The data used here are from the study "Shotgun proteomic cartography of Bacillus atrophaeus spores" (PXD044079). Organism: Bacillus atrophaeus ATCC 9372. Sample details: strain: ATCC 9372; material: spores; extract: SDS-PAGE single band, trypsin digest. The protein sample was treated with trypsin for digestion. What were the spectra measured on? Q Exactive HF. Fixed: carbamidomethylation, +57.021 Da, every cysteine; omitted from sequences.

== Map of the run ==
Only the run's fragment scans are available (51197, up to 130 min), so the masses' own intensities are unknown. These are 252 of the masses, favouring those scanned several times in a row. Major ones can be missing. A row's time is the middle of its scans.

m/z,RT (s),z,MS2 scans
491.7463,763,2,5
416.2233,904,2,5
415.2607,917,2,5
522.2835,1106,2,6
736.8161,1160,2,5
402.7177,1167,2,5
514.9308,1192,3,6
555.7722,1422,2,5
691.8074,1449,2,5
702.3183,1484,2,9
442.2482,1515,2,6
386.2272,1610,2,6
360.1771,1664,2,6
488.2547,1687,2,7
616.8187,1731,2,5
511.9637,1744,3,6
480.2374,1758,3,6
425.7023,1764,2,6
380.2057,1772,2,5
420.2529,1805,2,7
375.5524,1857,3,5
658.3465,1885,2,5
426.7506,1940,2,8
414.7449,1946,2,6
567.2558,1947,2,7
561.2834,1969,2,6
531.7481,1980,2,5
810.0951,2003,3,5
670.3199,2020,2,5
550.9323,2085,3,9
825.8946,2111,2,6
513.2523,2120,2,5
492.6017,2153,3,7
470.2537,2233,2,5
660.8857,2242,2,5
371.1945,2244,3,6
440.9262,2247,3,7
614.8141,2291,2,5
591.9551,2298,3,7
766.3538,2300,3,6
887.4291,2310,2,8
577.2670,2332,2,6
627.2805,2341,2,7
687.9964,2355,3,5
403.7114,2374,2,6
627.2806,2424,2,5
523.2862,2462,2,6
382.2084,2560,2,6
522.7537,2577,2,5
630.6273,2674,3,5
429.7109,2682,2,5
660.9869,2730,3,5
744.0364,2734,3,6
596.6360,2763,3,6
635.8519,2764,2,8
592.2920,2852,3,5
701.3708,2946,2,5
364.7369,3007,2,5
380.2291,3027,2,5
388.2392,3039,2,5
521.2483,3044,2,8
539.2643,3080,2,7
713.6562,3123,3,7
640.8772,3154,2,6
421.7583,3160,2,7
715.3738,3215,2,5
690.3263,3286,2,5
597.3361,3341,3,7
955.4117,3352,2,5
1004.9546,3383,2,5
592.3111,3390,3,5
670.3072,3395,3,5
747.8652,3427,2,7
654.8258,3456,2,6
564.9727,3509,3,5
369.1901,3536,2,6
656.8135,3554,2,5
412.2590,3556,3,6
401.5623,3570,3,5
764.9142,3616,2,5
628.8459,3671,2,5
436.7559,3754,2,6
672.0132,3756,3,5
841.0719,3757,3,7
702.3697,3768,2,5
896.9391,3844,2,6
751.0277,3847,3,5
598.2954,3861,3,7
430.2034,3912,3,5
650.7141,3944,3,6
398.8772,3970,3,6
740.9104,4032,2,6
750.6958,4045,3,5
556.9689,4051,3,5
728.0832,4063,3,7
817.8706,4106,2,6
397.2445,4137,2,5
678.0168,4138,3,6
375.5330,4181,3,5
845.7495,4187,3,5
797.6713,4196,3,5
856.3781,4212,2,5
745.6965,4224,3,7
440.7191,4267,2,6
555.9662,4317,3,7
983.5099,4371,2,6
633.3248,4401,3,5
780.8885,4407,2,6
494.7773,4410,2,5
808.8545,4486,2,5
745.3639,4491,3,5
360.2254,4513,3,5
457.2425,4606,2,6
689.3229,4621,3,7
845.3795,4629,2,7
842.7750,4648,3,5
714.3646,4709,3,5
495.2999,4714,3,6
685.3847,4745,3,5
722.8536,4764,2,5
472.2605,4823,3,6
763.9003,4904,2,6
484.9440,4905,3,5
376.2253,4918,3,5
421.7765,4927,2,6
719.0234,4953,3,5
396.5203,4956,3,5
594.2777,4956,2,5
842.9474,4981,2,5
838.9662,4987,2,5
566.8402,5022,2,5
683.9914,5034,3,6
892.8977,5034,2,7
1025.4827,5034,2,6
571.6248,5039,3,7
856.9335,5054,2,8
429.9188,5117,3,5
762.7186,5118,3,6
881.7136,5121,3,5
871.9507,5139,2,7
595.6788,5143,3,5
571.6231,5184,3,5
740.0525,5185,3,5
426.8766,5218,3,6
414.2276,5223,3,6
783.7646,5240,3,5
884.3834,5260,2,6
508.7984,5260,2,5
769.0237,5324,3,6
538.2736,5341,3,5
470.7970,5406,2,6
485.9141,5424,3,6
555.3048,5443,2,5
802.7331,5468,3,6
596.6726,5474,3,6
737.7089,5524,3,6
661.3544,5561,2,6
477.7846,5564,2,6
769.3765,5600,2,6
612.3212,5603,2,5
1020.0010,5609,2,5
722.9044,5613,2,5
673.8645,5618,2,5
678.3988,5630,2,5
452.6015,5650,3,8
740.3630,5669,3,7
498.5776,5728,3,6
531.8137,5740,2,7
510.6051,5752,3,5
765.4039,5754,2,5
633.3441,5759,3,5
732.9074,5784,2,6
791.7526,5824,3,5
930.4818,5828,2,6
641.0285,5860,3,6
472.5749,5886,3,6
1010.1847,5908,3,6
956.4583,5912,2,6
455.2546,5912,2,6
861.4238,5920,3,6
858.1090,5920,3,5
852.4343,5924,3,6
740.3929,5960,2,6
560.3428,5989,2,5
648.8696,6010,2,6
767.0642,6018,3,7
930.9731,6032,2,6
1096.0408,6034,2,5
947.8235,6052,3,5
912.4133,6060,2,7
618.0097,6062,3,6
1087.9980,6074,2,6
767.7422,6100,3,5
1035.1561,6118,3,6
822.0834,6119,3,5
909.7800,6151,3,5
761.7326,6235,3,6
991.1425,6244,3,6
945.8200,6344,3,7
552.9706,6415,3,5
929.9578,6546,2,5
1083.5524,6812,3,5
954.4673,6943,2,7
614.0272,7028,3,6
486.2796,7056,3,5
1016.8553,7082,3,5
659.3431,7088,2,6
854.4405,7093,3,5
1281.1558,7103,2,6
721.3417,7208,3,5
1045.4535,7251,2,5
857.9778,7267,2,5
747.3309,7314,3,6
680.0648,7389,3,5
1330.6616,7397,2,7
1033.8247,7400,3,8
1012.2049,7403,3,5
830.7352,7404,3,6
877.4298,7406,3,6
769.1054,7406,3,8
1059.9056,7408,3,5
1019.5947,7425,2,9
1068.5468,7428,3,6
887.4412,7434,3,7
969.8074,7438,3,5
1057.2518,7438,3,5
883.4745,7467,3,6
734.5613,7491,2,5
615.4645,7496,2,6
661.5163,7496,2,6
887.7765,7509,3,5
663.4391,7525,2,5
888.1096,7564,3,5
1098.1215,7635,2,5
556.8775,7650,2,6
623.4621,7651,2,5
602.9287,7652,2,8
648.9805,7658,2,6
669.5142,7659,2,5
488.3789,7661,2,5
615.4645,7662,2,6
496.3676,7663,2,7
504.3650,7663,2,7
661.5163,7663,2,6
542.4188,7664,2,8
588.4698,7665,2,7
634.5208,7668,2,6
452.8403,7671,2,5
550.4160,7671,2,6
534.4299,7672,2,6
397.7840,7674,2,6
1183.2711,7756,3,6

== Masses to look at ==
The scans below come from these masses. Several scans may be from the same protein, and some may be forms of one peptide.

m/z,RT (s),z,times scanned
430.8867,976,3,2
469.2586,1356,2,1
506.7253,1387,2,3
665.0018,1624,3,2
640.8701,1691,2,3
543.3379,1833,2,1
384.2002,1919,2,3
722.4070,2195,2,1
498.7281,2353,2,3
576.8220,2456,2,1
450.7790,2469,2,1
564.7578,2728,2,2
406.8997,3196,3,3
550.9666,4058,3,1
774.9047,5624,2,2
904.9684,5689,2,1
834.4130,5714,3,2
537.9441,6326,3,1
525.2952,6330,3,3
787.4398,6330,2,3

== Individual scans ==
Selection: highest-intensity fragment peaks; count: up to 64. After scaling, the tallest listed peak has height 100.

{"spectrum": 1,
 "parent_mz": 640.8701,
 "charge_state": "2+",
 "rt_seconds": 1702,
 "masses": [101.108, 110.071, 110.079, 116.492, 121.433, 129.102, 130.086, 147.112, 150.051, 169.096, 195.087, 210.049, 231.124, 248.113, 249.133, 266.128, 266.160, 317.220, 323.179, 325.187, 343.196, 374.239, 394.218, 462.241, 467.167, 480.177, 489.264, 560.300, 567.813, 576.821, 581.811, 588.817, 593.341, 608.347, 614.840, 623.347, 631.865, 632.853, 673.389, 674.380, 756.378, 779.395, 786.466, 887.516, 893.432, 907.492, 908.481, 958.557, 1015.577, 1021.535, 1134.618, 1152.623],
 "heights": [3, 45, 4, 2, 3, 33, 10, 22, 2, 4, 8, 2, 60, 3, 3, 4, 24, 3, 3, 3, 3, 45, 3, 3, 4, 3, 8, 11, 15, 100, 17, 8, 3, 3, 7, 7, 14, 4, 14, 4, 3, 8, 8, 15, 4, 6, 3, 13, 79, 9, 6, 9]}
Assignments: 147.112 = y1 | 317.220 = y3 | 374.239 = y4 | 489.264 = y5 | 560.300 = y6 | 673.389 = y7 | 786.466 = y8 | 887.516 = y9 | 958.557 = y10 | 1015.577 = y11 | 1152.623 = y12 | 576.821 = y12++ | 266.160 = b2 | 323.179 = b3 | 394.218 = b4 | 608.347 = b6 | 907.492 = b9 | 1021.535 = b11 | 1134.618 = b12 | 567.813 = b12++ | 129.102 = y1-H2O | 130.086 = y1-NH3 | 249.133 = b2-NH3 | 101.108 = a1 | 631.865 = precursor-H2O++ | 195.087 = int. HG | 343.196 = int. GATI | 110.071 = immonium H
Match: KHGATIIADGGIK
Confidence in the match: firm, 99%
Lower-ranked matches: nothing close

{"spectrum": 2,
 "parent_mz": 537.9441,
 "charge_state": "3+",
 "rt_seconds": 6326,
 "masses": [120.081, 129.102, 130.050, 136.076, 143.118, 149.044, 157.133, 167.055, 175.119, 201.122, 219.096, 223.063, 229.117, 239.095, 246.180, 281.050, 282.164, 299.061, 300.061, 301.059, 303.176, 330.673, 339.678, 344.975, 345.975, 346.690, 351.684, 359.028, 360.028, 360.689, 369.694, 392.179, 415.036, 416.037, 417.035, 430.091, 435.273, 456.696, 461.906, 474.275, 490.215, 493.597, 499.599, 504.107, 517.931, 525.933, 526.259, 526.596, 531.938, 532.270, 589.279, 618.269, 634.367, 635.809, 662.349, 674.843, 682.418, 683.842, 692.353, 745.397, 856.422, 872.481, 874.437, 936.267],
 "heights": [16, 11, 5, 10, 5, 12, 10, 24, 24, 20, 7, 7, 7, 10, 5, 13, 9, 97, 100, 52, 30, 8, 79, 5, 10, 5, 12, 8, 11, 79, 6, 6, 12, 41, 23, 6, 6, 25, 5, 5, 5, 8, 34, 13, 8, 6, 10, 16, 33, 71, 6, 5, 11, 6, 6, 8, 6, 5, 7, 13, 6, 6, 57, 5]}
Assignments: 175.119 = y1 | 435.273 = y3 | 282.164 = y4++ | 634.367 = y5 | 635.809 = y10++ | 692.353 = y11++ | 461.906 = y11+++ | 499.599 = y12+++ | 229.117 = b2 | 682.418 = b6 | 589.279 = b10++ | 745.397 = y6-H2O | 456.696 = y7-H2O++ | 683.842 = y11-NH3++ | 201.122 = a2 | 531.938 = precursor-H2O+++ | 532.270 = precursor-NH3+++ | 120.081 = immonium F
Match: DLLALREEAQFIR with a calcium ion in place of two protons (+37.947 Da); the site is not settled
Confidence in the match: fair, 65%
Lower-ranked matches: other - speculative, 35%

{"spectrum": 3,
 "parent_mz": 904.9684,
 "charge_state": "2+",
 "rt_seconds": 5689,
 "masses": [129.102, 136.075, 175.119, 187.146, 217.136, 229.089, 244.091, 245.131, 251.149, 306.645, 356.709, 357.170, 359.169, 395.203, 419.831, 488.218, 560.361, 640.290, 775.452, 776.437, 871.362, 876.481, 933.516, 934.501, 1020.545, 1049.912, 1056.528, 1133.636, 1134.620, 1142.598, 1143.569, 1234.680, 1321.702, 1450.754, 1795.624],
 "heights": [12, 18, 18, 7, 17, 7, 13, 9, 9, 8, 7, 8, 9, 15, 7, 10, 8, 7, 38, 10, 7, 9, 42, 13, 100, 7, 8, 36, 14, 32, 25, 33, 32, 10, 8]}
Assignments: 175.119 = y1 | 395.203 = y3 | 775.452 = y7 | 876.481 = y8 | 933.516 = y9 | 1020.545 = y10 | 1133.636 = y11 | 1234.680 = y12 | 1321.702 = y13 | 1450.754 = y14 | 245.131 = b2 | 359.169 = b3 | 488.218 = b4 | 217.136 = a2 | 244.091 = int. NE | 136.075 = immonium Y
Match: MLNESTISGTPLAVGYR
Confidence in the match: firm, 99%
Lower-ranked matches: nothing close

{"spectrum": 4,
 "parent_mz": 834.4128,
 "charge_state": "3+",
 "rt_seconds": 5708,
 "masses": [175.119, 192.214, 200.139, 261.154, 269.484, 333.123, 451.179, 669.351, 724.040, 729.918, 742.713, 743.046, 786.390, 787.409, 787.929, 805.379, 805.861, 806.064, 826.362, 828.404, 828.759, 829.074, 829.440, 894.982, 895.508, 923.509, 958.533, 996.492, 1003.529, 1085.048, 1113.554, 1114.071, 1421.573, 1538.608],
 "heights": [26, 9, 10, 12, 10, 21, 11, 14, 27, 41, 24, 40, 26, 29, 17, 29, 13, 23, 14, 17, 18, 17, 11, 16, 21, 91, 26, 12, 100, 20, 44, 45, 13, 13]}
Assignments: 175.119 = y1 | 729.918 = y12++ | 923.509 = y16++ | 1003.529 = y17++ | 1085.048 = y18++ | 1113.554 = y19++ | 742.713 = y19+++ | 786.390 = y20+++ | 333.123 = b4 | 828.404 = precursor-H2O+++ | 743.046 = y19+++ 13C
Match: SGMGYCGSKDLLALREEAQFIR
Confidence in the match: good, 90%
Lower-ranked matches: nothing close

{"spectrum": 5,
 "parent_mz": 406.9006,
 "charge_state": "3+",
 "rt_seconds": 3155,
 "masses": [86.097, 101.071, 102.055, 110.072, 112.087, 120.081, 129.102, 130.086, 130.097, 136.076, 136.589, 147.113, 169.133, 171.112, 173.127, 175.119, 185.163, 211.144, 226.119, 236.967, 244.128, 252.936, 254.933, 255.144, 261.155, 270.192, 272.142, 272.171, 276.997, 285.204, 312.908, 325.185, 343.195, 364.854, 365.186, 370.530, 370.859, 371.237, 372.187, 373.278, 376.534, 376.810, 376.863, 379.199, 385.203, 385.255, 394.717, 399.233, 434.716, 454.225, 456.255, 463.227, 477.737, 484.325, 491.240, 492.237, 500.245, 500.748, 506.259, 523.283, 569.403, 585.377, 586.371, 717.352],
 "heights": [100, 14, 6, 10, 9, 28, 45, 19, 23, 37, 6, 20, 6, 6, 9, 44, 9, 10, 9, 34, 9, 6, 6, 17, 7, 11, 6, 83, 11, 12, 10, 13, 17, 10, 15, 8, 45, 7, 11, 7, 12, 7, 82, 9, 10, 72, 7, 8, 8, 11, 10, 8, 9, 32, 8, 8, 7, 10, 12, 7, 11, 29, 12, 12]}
Assignments: 175.119 = y1 | 272.171 = y2 | 136.589 = y2++ | 385.255 = y3 | 484.325 = y4 | 585.377 = y5 | 244.128 = b2 | 343.195 = b3 | 506.259 = b4 | 255.144 = y2-NH3 | 226.119 = b2-H2O | 325.185 = b3-H2O | 717.352 = b6-H2O | 211.144 = int. IP | 86.097 = immonium L/I | 101.071 = immonium Q | 112.087 = immonium R-NH3 | 136.076 = immonium Y
Match: DKVYQTVIPR
Confidence in the match: firm, 99%
Lower-ranked matches: nothing close

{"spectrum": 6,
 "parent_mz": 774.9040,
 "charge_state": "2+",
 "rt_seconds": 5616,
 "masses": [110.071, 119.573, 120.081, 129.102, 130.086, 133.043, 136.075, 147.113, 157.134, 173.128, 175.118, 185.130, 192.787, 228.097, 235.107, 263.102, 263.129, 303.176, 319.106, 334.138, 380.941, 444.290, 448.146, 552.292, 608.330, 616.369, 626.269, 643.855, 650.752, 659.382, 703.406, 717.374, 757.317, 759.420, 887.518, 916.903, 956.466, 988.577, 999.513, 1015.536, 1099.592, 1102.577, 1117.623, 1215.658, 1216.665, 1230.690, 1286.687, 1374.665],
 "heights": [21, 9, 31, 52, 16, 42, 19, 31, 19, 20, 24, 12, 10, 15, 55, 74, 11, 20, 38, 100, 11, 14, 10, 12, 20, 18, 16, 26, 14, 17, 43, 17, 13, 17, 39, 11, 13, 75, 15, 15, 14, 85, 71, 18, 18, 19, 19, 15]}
Assignments: 175.118 = y1 | 444.290 = y4 | 616.369 = y6 | 703.406 = y7 | 887.518 = y9 | 988.577 = y10 | 1117.623 = y11 | 1230.690 = y12 | 319.106 = b3 | 1374.665 = b14 | 1099.592 = y11-H2O | 133.043 = immonium C(cam)
Match: TGCIETIASATGIVR
Confidence in the match: firm, 98%
Lower-ranked matches: nothing close
Another precursor seems to contribute: DFALSDQIRDQLK (2+), giving 147.113 = y1 | 263.102 = b2 | 334.138 = b3 | 659.382 = y5 | 1102.577 = y9 | 1215.658 = y10

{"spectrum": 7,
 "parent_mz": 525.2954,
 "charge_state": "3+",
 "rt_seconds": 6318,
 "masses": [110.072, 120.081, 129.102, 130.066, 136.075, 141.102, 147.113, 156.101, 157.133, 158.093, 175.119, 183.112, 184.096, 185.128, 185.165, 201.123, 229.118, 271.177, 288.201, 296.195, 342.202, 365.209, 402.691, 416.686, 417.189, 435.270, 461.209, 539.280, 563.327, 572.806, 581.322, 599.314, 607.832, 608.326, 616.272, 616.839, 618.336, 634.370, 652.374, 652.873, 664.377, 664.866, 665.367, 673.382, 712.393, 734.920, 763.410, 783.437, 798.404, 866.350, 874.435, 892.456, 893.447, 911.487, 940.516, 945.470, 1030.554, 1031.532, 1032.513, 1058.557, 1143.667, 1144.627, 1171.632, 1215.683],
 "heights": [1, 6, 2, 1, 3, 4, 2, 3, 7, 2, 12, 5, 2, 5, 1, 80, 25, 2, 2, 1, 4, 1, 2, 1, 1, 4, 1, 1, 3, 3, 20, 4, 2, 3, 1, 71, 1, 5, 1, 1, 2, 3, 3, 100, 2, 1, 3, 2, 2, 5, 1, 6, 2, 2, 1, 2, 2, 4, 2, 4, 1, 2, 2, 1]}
Assignments: 175.119 = y1 | 288.201 = y2 | 435.270 = y3 | 563.327 = y4 | 634.370 = y5 | 763.410 = y6 | 892.456 = y7 | 581.322 = y9++ | 616.839 = y10++ | 673.382 = y11++ | 229.118 = b2 | 342.202 = b3 | 940.516 = b8 | 158.093 = y1-NH3 | 271.177 = y2-NH3 | 874.435 = y7-H2O | 1031.532 = y8-NH3 | 572.806 = y9-NH3++ | 607.832 = y10-H2O++ | 608.326 = y10-NH3++ | 664.377 = y11-H2O++ | 664.866 = y11-NH3++ | 201.123 = a2 | 157.133 = int. LA-CO | 185.128 = int. LA | 120.081 = immonium F | 665.367 = y11-NH3++ 13C
Match: DLLALREEAQFIR
Confidence in the match: firm, 99%
Lower-ranked matches: nothing close

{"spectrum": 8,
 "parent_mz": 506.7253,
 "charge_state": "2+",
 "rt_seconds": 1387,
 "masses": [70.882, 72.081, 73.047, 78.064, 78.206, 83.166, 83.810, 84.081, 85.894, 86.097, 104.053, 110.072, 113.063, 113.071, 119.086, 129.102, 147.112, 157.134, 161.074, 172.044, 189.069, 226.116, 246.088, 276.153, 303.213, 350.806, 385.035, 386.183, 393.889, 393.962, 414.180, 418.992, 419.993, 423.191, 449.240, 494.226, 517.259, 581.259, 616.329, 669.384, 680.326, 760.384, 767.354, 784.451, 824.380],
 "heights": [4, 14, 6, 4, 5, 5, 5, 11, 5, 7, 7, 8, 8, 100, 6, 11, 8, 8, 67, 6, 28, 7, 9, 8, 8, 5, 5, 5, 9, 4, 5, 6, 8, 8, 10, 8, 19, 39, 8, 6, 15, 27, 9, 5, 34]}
Assignments: 147.112 = y1 | 276.153 = y2 | 423.191 = y3 | 494.226 = y4 | 581.259 = y5 | 680.326 = y6 | 767.354 = y7 | 824.380 = y8 | 189.069 = b2 | 246.088 = b3 | 129.102 = y1-H2O | 517.259 = y5-CH4SO | 616.329 = y6-CH4SO | 760.384 = y8-CH4SO | 414.180 = b5-H2O | 161.074 = a2 | 72.081 = immonium V | 84.081 = immonium K-NH3 | 104.053 = immonium M
Match: GMGSVSAM[+15.9949]EK
Confidence in the match: firm, 99%
Lower-ranked matches: nothing close

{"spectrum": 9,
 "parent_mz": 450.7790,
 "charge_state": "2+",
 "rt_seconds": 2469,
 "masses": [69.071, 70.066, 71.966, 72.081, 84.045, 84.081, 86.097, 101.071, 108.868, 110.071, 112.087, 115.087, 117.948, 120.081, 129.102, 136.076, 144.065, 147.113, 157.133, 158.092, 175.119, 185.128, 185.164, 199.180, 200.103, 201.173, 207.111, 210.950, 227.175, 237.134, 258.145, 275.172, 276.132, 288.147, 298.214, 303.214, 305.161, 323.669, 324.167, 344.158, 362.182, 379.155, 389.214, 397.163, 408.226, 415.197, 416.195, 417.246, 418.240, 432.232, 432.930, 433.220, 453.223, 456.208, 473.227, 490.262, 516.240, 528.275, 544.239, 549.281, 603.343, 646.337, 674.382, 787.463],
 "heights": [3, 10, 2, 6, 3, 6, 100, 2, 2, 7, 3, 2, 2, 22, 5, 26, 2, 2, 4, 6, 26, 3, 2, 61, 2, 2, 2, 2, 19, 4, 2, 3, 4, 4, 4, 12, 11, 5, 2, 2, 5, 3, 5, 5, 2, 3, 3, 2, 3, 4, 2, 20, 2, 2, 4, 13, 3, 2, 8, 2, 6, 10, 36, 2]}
Assignments: 147.113 = y1 | 275.172 = y2 | 389.214 = y3 | 490.262 = y4 | 603.343 = y5 | 674.382 = y6 | 787.463 = y7 | 227.175 = b2 | 298.214 = b3 | 129.102 = y1-H2O | 258.145 = y2-NH3 | 199.180 = a2 | 157.133 = int. IA-CO | 185.128 = int. IA | 344.158 = int. TNQ | 84.045 = immonium Q-NH3 | 84.081 = immonium K-NH3 | 86.097 = immonium L/I | 101.071 = immonium Q
Match: IIAITNQK
Confidence in the match: firm, 99%
Lower-ranked matches: nothing close
Another precursor seems to contribute: HVCFYPMDKR (3+), giving 175.119 = y1 | 237.134 = b2 | 303.214 = y2 | 397.163 = b3 | 418.240 = y3 | 549.281 = y4 | 646.337 = y5

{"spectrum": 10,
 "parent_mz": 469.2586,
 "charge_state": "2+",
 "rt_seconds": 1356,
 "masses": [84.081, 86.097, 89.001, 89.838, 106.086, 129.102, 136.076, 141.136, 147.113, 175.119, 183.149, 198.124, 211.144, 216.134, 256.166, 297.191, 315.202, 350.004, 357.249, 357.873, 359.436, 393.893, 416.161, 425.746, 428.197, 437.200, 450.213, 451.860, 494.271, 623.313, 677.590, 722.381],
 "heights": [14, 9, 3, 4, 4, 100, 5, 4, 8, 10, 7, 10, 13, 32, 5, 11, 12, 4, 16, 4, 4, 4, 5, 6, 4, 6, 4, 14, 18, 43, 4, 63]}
Assignments: 175.119 = y1 | 494.271 = y4 | 623.313 = y5 | 722.381 = y6 | 425.746 = y7++ | 216.134 = b2 | 315.202 = b3 | 198.124 = b2-H2O | 297.191 = b3-H2O | 84.081 = immonium K-NH3
Match: SKVETAFR
Confidence in the match: firm, 99%
Lower-ranked matches: nothing close

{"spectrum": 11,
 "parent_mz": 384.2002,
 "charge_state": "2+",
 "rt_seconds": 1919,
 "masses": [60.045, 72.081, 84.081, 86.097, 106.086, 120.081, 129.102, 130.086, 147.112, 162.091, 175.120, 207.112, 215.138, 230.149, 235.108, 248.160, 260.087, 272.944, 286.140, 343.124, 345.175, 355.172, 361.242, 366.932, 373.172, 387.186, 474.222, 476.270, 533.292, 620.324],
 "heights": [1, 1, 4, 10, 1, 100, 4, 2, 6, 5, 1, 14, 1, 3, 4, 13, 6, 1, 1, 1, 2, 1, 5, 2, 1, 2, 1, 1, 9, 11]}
Assignments: 147.112 = y1 | 248.160 = y2 | 361.242 = y3 | 476.270 = y4 | 533.292 = y5 | 620.324 = y6 | 235.108 = b2 | 129.102 = y1-H2O | 130.086 = y1-NH3 | 230.149 = y2-H2O | 207.112 = a2 | 215.138 = int. IT | 260.087 = int. SGD | 286.140 = int. GDI | 373.172 = int. SGDI | 387.186 = int. GDIT | 60.045 = immonium S | 84.081 = immonium K-NH3 | 86.097 = immonium L/I | 120.081 = immonium F
Match: FSGDITK
Confidence in the match: firm, 99%
Lower-ranked matches: nothing close

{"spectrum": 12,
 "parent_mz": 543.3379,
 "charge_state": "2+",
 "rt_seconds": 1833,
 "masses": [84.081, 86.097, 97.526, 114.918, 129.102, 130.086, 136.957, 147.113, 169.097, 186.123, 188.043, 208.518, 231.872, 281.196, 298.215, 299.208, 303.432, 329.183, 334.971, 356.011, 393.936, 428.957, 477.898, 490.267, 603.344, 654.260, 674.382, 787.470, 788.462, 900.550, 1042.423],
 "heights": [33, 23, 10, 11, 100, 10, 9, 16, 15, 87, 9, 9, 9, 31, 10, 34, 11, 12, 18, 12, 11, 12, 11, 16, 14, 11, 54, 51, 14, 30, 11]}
Compared with scan 9, this peptide measures about 185.12 Da heavier. Shared peaks include that scan's y1, y4, y5, y6 and y7.
Assignments: 147.113 = y1 | 490.267 = y4 | 603.344 = y5 | 674.382 = y6 | 787.470 = y7 | 900.550 = y8 | 186.123 = b2 | 299.208 = b3 | 129.102 = y1-H2O | 130.086 = y1-NH3 | 329.183 = y6-NH3++ | 169.097 = b2-NH3 | 281.196 = b3-H2O | 298.215 = int. IIA | 84.081 = immonium K-NH3 | 86.097 = immonium L/I
Match: GKIIAITNQK
Confidence in the match: firm, 99%
Lower-ranked matches: nothing close

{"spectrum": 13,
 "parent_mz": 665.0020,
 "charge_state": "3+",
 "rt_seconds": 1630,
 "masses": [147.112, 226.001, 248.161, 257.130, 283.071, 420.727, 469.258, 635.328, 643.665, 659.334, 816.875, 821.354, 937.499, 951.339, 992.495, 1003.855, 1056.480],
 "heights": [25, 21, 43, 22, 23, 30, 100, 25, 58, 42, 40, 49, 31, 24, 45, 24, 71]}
Assignments: 147.112 = y1 | 248.161 = y2 | 420.727 = y7++ | 937.499 = y8 | 469.258 = y8++ | 1056.480 = b10 | 816.875 = b15++ | 643.665 = precursor-CH4SO+++ | 659.334 = precursor-NH3+++
Match: M[+15.9949]TGAGLRESHPHDVQITK
Confidence in the match: good, 90%
Lower-ranked matches: nothing close

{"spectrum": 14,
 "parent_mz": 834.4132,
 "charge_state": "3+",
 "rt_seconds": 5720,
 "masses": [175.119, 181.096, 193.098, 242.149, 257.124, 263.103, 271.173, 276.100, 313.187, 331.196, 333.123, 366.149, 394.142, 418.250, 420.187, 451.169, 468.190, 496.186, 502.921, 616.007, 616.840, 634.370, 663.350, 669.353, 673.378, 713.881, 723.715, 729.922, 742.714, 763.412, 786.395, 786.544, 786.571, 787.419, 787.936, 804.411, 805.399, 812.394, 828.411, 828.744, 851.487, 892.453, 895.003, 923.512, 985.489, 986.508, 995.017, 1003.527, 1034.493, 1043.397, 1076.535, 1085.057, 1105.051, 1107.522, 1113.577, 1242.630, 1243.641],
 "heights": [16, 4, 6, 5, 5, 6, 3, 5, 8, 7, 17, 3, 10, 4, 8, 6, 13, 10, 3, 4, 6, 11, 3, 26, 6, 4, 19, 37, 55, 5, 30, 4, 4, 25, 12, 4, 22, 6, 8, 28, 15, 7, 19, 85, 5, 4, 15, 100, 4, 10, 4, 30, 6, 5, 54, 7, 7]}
Same precursor as scan 4 and at about the same time. Shared peaks include scan 4's y1, y12++, y16++, y17++, y18++, y19++, y19+++ and y20+++.
Assignments: 175.119 = y1 | 634.370 = y5 | 763.412 = y6 | 892.453 = y7 | 616.840 = y10++ | 673.378 = y11++ | 729.922 = y12++ | 851.487 = y14++ | 895.003 = y15++ | 923.512 = y16++ | 1003.527 = y17++ | 1085.057 = y18++ | 1113.577 = y19++ | 742.714 = y19+++ | 786.395 = y20+++ | 276.100 = b3 | 333.123 = b4 | 496.186 = b5 | 1043.397 = b10 | 805.399 = b15++ | 1107.522 = b20++ | 271.173 = y2-NH3 | 418.250 = y3-NH3 | 995.017 = y17-NH3++ | 1076.535 = y18-NH3++ | 1105.051 = y19-NH3++ | 468.190 = a5 | 828.411 = precursor-H2O+++ | 828.744 = precursor-NH3+++
Match: SGMGYCGSKDLLALREEAQFIR
Confidence in the match: firm, 99%
Lower-ranked matches: nothing close

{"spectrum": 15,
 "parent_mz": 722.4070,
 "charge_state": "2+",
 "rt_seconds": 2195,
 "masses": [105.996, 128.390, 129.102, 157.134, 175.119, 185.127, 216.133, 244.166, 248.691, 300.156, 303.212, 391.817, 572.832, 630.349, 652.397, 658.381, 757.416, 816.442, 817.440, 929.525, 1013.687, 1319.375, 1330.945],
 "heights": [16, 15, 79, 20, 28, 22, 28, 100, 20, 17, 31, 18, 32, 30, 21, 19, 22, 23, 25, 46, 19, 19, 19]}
Assignments: 244.166 = y2 | 816.442 = y7 | 929.525 = y8 | 572.832 = y10++ | 630.349 = y11++ | 185.127 = b2 | 300.156 = b3 | 757.416 = b7 | 129.102 = y1-H2O | 157.134 = a2 | 216.133 = int. SK
Match: AIDSKLEEVSKPK
Confidence in the match: firm, 99%
Lower-ranked matches: nothing close

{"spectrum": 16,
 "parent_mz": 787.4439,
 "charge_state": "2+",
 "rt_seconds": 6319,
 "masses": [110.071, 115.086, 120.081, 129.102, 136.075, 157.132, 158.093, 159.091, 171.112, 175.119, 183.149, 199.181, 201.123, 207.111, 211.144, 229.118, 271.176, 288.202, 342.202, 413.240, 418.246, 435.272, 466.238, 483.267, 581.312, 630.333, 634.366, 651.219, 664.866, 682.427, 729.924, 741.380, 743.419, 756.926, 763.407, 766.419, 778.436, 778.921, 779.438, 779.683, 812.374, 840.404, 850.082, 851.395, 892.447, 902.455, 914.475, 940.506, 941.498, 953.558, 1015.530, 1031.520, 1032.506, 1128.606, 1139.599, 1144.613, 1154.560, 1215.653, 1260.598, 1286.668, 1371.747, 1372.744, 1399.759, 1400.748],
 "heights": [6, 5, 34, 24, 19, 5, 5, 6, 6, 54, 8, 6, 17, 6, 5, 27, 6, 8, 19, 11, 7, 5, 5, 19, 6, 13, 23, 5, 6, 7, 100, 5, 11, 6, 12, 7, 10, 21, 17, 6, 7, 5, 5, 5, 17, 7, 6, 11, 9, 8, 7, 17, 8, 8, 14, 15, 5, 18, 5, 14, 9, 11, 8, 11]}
The same neutral mass as scan 7, in a different charge state and at about the same time. Recurring here: that scan's b3, b8, y1, y2, y3, y5, y6 and y7.
Assignments: 175.119 = y1 | 288.202 = y2 | 435.272 = y3 | 634.366 = y5 | 763.407 = y6 | 892.447 = y7 | 729.924 = y12++ | 229.118 = b2 | 342.202 = b3 | 413.240 = b4 | 682.427 = b6 | 940.506 = b8 | 1139.599 = b10 | 1286.668 = b11 | 1399.759 = b12 | 158.093 = y1-NH3 | 271.176 = y2-NH3 | 418.246 = y3-NH3 | 1031.520 = y8-NH3 | 1144.613 = y9-NH3 | 1215.653 = y10-NH3 | 664.866 = y11-NH3++ | 201.123 = a2 | 778.436 = precursor-H2O++ | 778.921 = precursor-NH3++ | 120.081 = immonium F
Match: DLLALREEAQFIR
Confidence in the match: good, 90%
Lower-ranked matches: nothing close

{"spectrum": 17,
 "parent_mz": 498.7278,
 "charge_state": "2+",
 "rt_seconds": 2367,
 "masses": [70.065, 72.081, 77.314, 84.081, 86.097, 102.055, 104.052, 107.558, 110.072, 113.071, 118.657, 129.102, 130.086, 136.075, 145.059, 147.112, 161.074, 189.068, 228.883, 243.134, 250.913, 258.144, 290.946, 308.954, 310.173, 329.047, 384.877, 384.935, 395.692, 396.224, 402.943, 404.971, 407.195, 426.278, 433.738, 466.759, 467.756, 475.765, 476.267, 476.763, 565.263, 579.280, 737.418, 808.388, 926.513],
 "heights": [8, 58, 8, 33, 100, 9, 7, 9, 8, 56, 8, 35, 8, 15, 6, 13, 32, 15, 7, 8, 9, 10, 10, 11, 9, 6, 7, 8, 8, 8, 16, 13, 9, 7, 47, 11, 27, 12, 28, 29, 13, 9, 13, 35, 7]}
Relative to scan 8, the neutral mass is about 16.00 Da lighter. Shared peaks include that scan's b2 and y1. Moved by the same mass: that scan's y3 to 407.195, y5 to 565.263, y8 to 808.388.
Assignments: 147.112 = y1 | 407.195 = y3 | 565.263 = y5 | 808.388 = y8 | 189.068 = b2 | 129.102 = y1-H2O | 130.086 = y1-NH3 | 258.144 = y2-H2O | 395.692 = y8-H2O++ | 161.074 = a2 | 72.081 = immonium V | 84.081 = immonium K-NH3 | 102.055 = immonium E | 104.052 = immonium M
Match: GMGSVSAMEK
Confidence in the match: good, 90%
Lower-ranked matches: nothing close

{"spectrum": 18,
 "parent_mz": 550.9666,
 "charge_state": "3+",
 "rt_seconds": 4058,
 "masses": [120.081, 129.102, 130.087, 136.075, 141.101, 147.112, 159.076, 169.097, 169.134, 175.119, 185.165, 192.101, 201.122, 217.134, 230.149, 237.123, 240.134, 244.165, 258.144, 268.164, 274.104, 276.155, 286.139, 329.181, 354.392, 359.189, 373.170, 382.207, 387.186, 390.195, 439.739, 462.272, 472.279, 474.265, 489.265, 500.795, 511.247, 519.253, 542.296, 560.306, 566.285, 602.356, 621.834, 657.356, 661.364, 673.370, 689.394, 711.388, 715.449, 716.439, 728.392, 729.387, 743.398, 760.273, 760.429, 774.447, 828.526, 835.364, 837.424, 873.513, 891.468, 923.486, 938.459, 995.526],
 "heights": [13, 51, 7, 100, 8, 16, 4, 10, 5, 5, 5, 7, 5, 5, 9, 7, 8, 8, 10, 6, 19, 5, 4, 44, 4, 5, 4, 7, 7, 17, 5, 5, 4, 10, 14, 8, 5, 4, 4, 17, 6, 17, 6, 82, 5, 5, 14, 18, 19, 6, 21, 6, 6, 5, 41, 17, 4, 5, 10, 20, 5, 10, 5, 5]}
Assignments: 147.112 = y1 | 276.155 = y2 | 390.195 = y3 | 489.265 = y4 | 560.306 = y5 | 657.356 = y6 | 329.181 = y6++ | 728.392 = y7 | 891.468 = y8 | 462.272 = b4 | 689.394 = b6 | 760.429 = b7 | 923.486 = b8 | 129.102 = y1-H2O | 130.087 = y1-NH3 | 258.144 = y2-H2O | 373.170 = y3-NH3 | 542.296 = y5-H2O | 141.101 = b3-H2O++ | 743.398 = b7-NH3 | 169.097 = int. AP | 240.134 = int. APA | 268.164 = int. PAV | 382.207 = int. PAVN | 511.247 = int. PAVNE | 136.075 = immonium Y
Match: KLGYLNAYAPAVNEK
Confidence in the match: firm, 99%
Lower-ranked matches: nothing close

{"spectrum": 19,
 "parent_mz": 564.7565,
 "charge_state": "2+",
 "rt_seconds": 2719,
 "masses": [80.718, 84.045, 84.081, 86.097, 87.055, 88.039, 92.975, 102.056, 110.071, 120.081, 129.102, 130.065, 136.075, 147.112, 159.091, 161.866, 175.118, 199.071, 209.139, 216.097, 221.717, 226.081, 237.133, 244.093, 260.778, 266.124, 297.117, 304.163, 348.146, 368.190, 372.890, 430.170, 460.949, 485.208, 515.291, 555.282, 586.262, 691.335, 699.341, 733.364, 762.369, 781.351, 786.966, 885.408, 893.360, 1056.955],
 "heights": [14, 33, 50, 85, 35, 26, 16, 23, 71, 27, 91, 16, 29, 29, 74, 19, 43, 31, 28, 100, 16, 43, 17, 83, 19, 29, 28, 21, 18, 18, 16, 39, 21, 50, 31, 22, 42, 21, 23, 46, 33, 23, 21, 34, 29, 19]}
Assignments: 348.146 = y3 | 485.208 = y4 | 586.262 = y5 | 699.341 = y6 | 885.408 = y7 | 244.093 = b2 | 430.170 = b3 | 781.351 = b6 | 88.039 = y1-H2O | 226.081 = b2-H2O | 87.055 = a1 | 216.097 = a2 | 266.124 = int. HQ | 84.045 = immonium E-H2O | 86.097 = immonium L/I | 102.056 = immonium E | 110.071 = immonium H | 159.091 = immonium W
Match: NEWLTHQNS
Confidence in the match: firm, 99%
Lower-ranked matches: nothing close

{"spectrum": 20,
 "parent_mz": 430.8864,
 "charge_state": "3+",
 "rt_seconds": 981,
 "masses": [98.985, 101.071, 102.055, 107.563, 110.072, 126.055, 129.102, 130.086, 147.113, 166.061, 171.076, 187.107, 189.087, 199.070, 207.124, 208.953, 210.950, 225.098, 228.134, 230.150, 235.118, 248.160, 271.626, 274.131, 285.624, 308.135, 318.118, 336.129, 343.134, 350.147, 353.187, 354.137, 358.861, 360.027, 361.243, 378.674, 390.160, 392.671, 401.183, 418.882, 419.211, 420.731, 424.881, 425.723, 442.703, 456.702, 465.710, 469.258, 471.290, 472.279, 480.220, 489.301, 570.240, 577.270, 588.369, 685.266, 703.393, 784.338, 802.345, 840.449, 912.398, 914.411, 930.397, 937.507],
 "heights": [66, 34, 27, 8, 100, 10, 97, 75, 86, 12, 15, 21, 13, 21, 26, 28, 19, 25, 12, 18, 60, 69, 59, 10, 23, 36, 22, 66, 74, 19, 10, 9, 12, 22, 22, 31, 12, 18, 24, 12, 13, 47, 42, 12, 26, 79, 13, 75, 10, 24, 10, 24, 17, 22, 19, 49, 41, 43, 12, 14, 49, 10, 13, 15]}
Compared with scan 13, the neutral mass is about 702.35 Da lighter. The peaks in common include scan 13's y1, y2, y7++, y8 and y8++. Shifted by that mass, divided by the ion's charge: that scan's b10 to 354.137 (b3 here), b15++ to 465.710 (b8++ here).
Assignments: 147.113 = y1 | 248.160 = y2 | 361.243 = y3 | 489.301 = y4 | 588.369 = y5 | 703.393 = y6 | 840.449 = y7 | 420.731 = y7++ | 937.507 = y8 | 469.258 = y8++ | 358.861 = y9+++ | 354.137 = b3 | 802.345 = b7 | 930.397 = b8 | 465.710 = b8++ | 129.102 = y1-H2O | 130.086 = y1-NH3 | 230.150 = y2-H2O | 471.290 = y4-H2O | 472.279 = y4-NH3 | 199.070 = b2-H2O | 336.129 = b3-H2O | 570.240 = b5-H2O | 285.624 = b5-H2O++ | 685.266 = b6-H2O | 343.134 = b6-H2O++ | 784.338 = b7-H2O | 392.671 = b7-H2O++ | 912.398 = b8-H2O | 456.702 = b8-H2O++ | 102.055 = a1 | 189.087 = a2 | 424.881 = precursor-H2O+++ | 207.124 = int. HP-CO | 225.098 = int. SH | 228.134 = int. VQ | 235.118 = int. HP | 350.147 = int. PHD | 480.220 = int. HDVQ | 577.270 = int. PHDVQ | 101.071 = immonium Q | 110.072 = immonium H
Match: ESHPHDVQITK
Confidence in the match: firm, 99%
Lower-ranked matches: nothing close

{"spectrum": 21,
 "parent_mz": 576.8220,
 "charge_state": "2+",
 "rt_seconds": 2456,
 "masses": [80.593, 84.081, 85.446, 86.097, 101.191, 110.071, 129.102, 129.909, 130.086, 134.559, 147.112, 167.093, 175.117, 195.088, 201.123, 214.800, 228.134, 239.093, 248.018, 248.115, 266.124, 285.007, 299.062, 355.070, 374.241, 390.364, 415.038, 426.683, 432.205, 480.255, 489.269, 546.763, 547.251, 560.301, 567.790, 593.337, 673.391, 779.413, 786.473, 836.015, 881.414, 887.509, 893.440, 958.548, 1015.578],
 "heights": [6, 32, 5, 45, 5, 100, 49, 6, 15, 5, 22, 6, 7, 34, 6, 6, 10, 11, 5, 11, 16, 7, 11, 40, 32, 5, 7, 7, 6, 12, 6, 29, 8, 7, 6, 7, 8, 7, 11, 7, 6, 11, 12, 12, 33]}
Compared with scan 1, the neutral mass is about 128.10 Da lighter. Recurring here: that scan's y4, y5, y6, y7, y8, y9, y10 and y11. Shifted by that mass: scan 1's b3 to 195.088 (b2 here), b4 to 266.124 (b3 here), b6 to 480.255 (b5 here), b9 to 779.413 (b8 here), b11 to 893.440 (b10 here).
Assignments: 147.112 = y1 | 374.241 = y4 | 489.269 = y5 | 560.301 = y6 | 673.391 = y7 | 786.473 = y8 | 887.509 = y9 | 958.548 = y10 | 1015.578 = y11 | 195.088 = b2 | 266.124 = b3 | 480.255 = b5 | 593.337 = b6 | 779.413 = b8 | 893.440 = b10 | 129.102 = y1-H2O | 130.086 = y1-NH3 | 248.115 = b3-H2O | 167.093 = a2 | 228.134 = int. GGI | 84.081 = immonium K-NH3 | 86.097 = immonium L/I | 110.071 = immonium H
Match: HGATIIADGGIK
Confidence in the match: firm, 99%
Lower-ranked matches: nothing close

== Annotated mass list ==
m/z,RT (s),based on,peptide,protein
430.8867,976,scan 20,ESHPHDVQITK,guaB
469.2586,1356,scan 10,SKVETAFR,Glucokinase (A0ABN3ZAU9)
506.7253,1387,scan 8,GMGSVSAM[+15.9949]EK,guaB
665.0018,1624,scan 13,M[+15.9949]TGAGLRESHPHDVQITK,guaB
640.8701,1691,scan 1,KHGATIIADGGIK,guaB
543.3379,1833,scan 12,GKIIAITNQK,AAA domain-containing protein (A0ABN3ZGC7)
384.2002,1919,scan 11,FSGDITK,guaB
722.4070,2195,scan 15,AIDSKLEEVSKPK,Glucokinase (A0ABN3ZAU9)
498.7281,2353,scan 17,GMGSVSAMEK,guaB
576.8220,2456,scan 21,HGATIIADGGIK,guaB
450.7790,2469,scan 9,IIAITNQK,AAA domain-containing protein (A0ABN3ZGC7)
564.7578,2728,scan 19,NEWLTHQNS,Glucokinase (A0ABN3ZAU9)
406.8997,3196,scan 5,DKVYQTVIPR,AAA domain-containing protein (A0ABN3ZGC7)
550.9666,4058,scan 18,KLGYLNAYAPAVNEK,YfkD-like protein (A0ABM5LTW2)
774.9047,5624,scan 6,TGCIETIASATGIVR,Glucokinase (A0ABN3ZAU9)
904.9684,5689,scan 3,MLNESTISGTPLAVGYR,YfkD-like protein (A0ABM5LTW2)
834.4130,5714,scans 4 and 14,SGMGYCGSKDLLALREEAQFIR,guaB
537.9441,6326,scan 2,DLLALREEAQFIR with a calcium ion in place of two protons (+37.947 Da) (unlocalised) (uncertain),"guaB, if the peptide is right"
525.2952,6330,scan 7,DLLALREEAQFIR,guaB
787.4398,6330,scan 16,DLLALREEAQFIR,guaB

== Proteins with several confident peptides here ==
- Scans 1, 4, 7, 8, 11, 13, 14, 16, 17, 20 and 21: 8 peptides of Inosine-5'-monophosphate dehydrogenase (guaB, A0ABM5M3C1). These scans cover residues 333-352, 390-399 and 441-480 of its 488 residues. Scan 2 may belong here too.
- Scans 3 and 18: 2 peptides of YfkD-like protein (BATR1942_01575, A0ABM5LTW2). These scans cover residues 79-95 and 199-213 of its 263 residues.
- Scans 5, 9 and 12: 3 peptides of AAA domain-containing protein (BATR1942_18565, A0ABN3ZGC7). These scans cover residues 2-11 and 206-215 of its 253 residues.
- Scans 6, 10, 15 and 19: 4 peptides of Glucokinase (BATR1942_10740, A0ABN3ZAU9). These scans cover residues 49-61, 180-194, 273-280 and 313-321 of its 321 residues.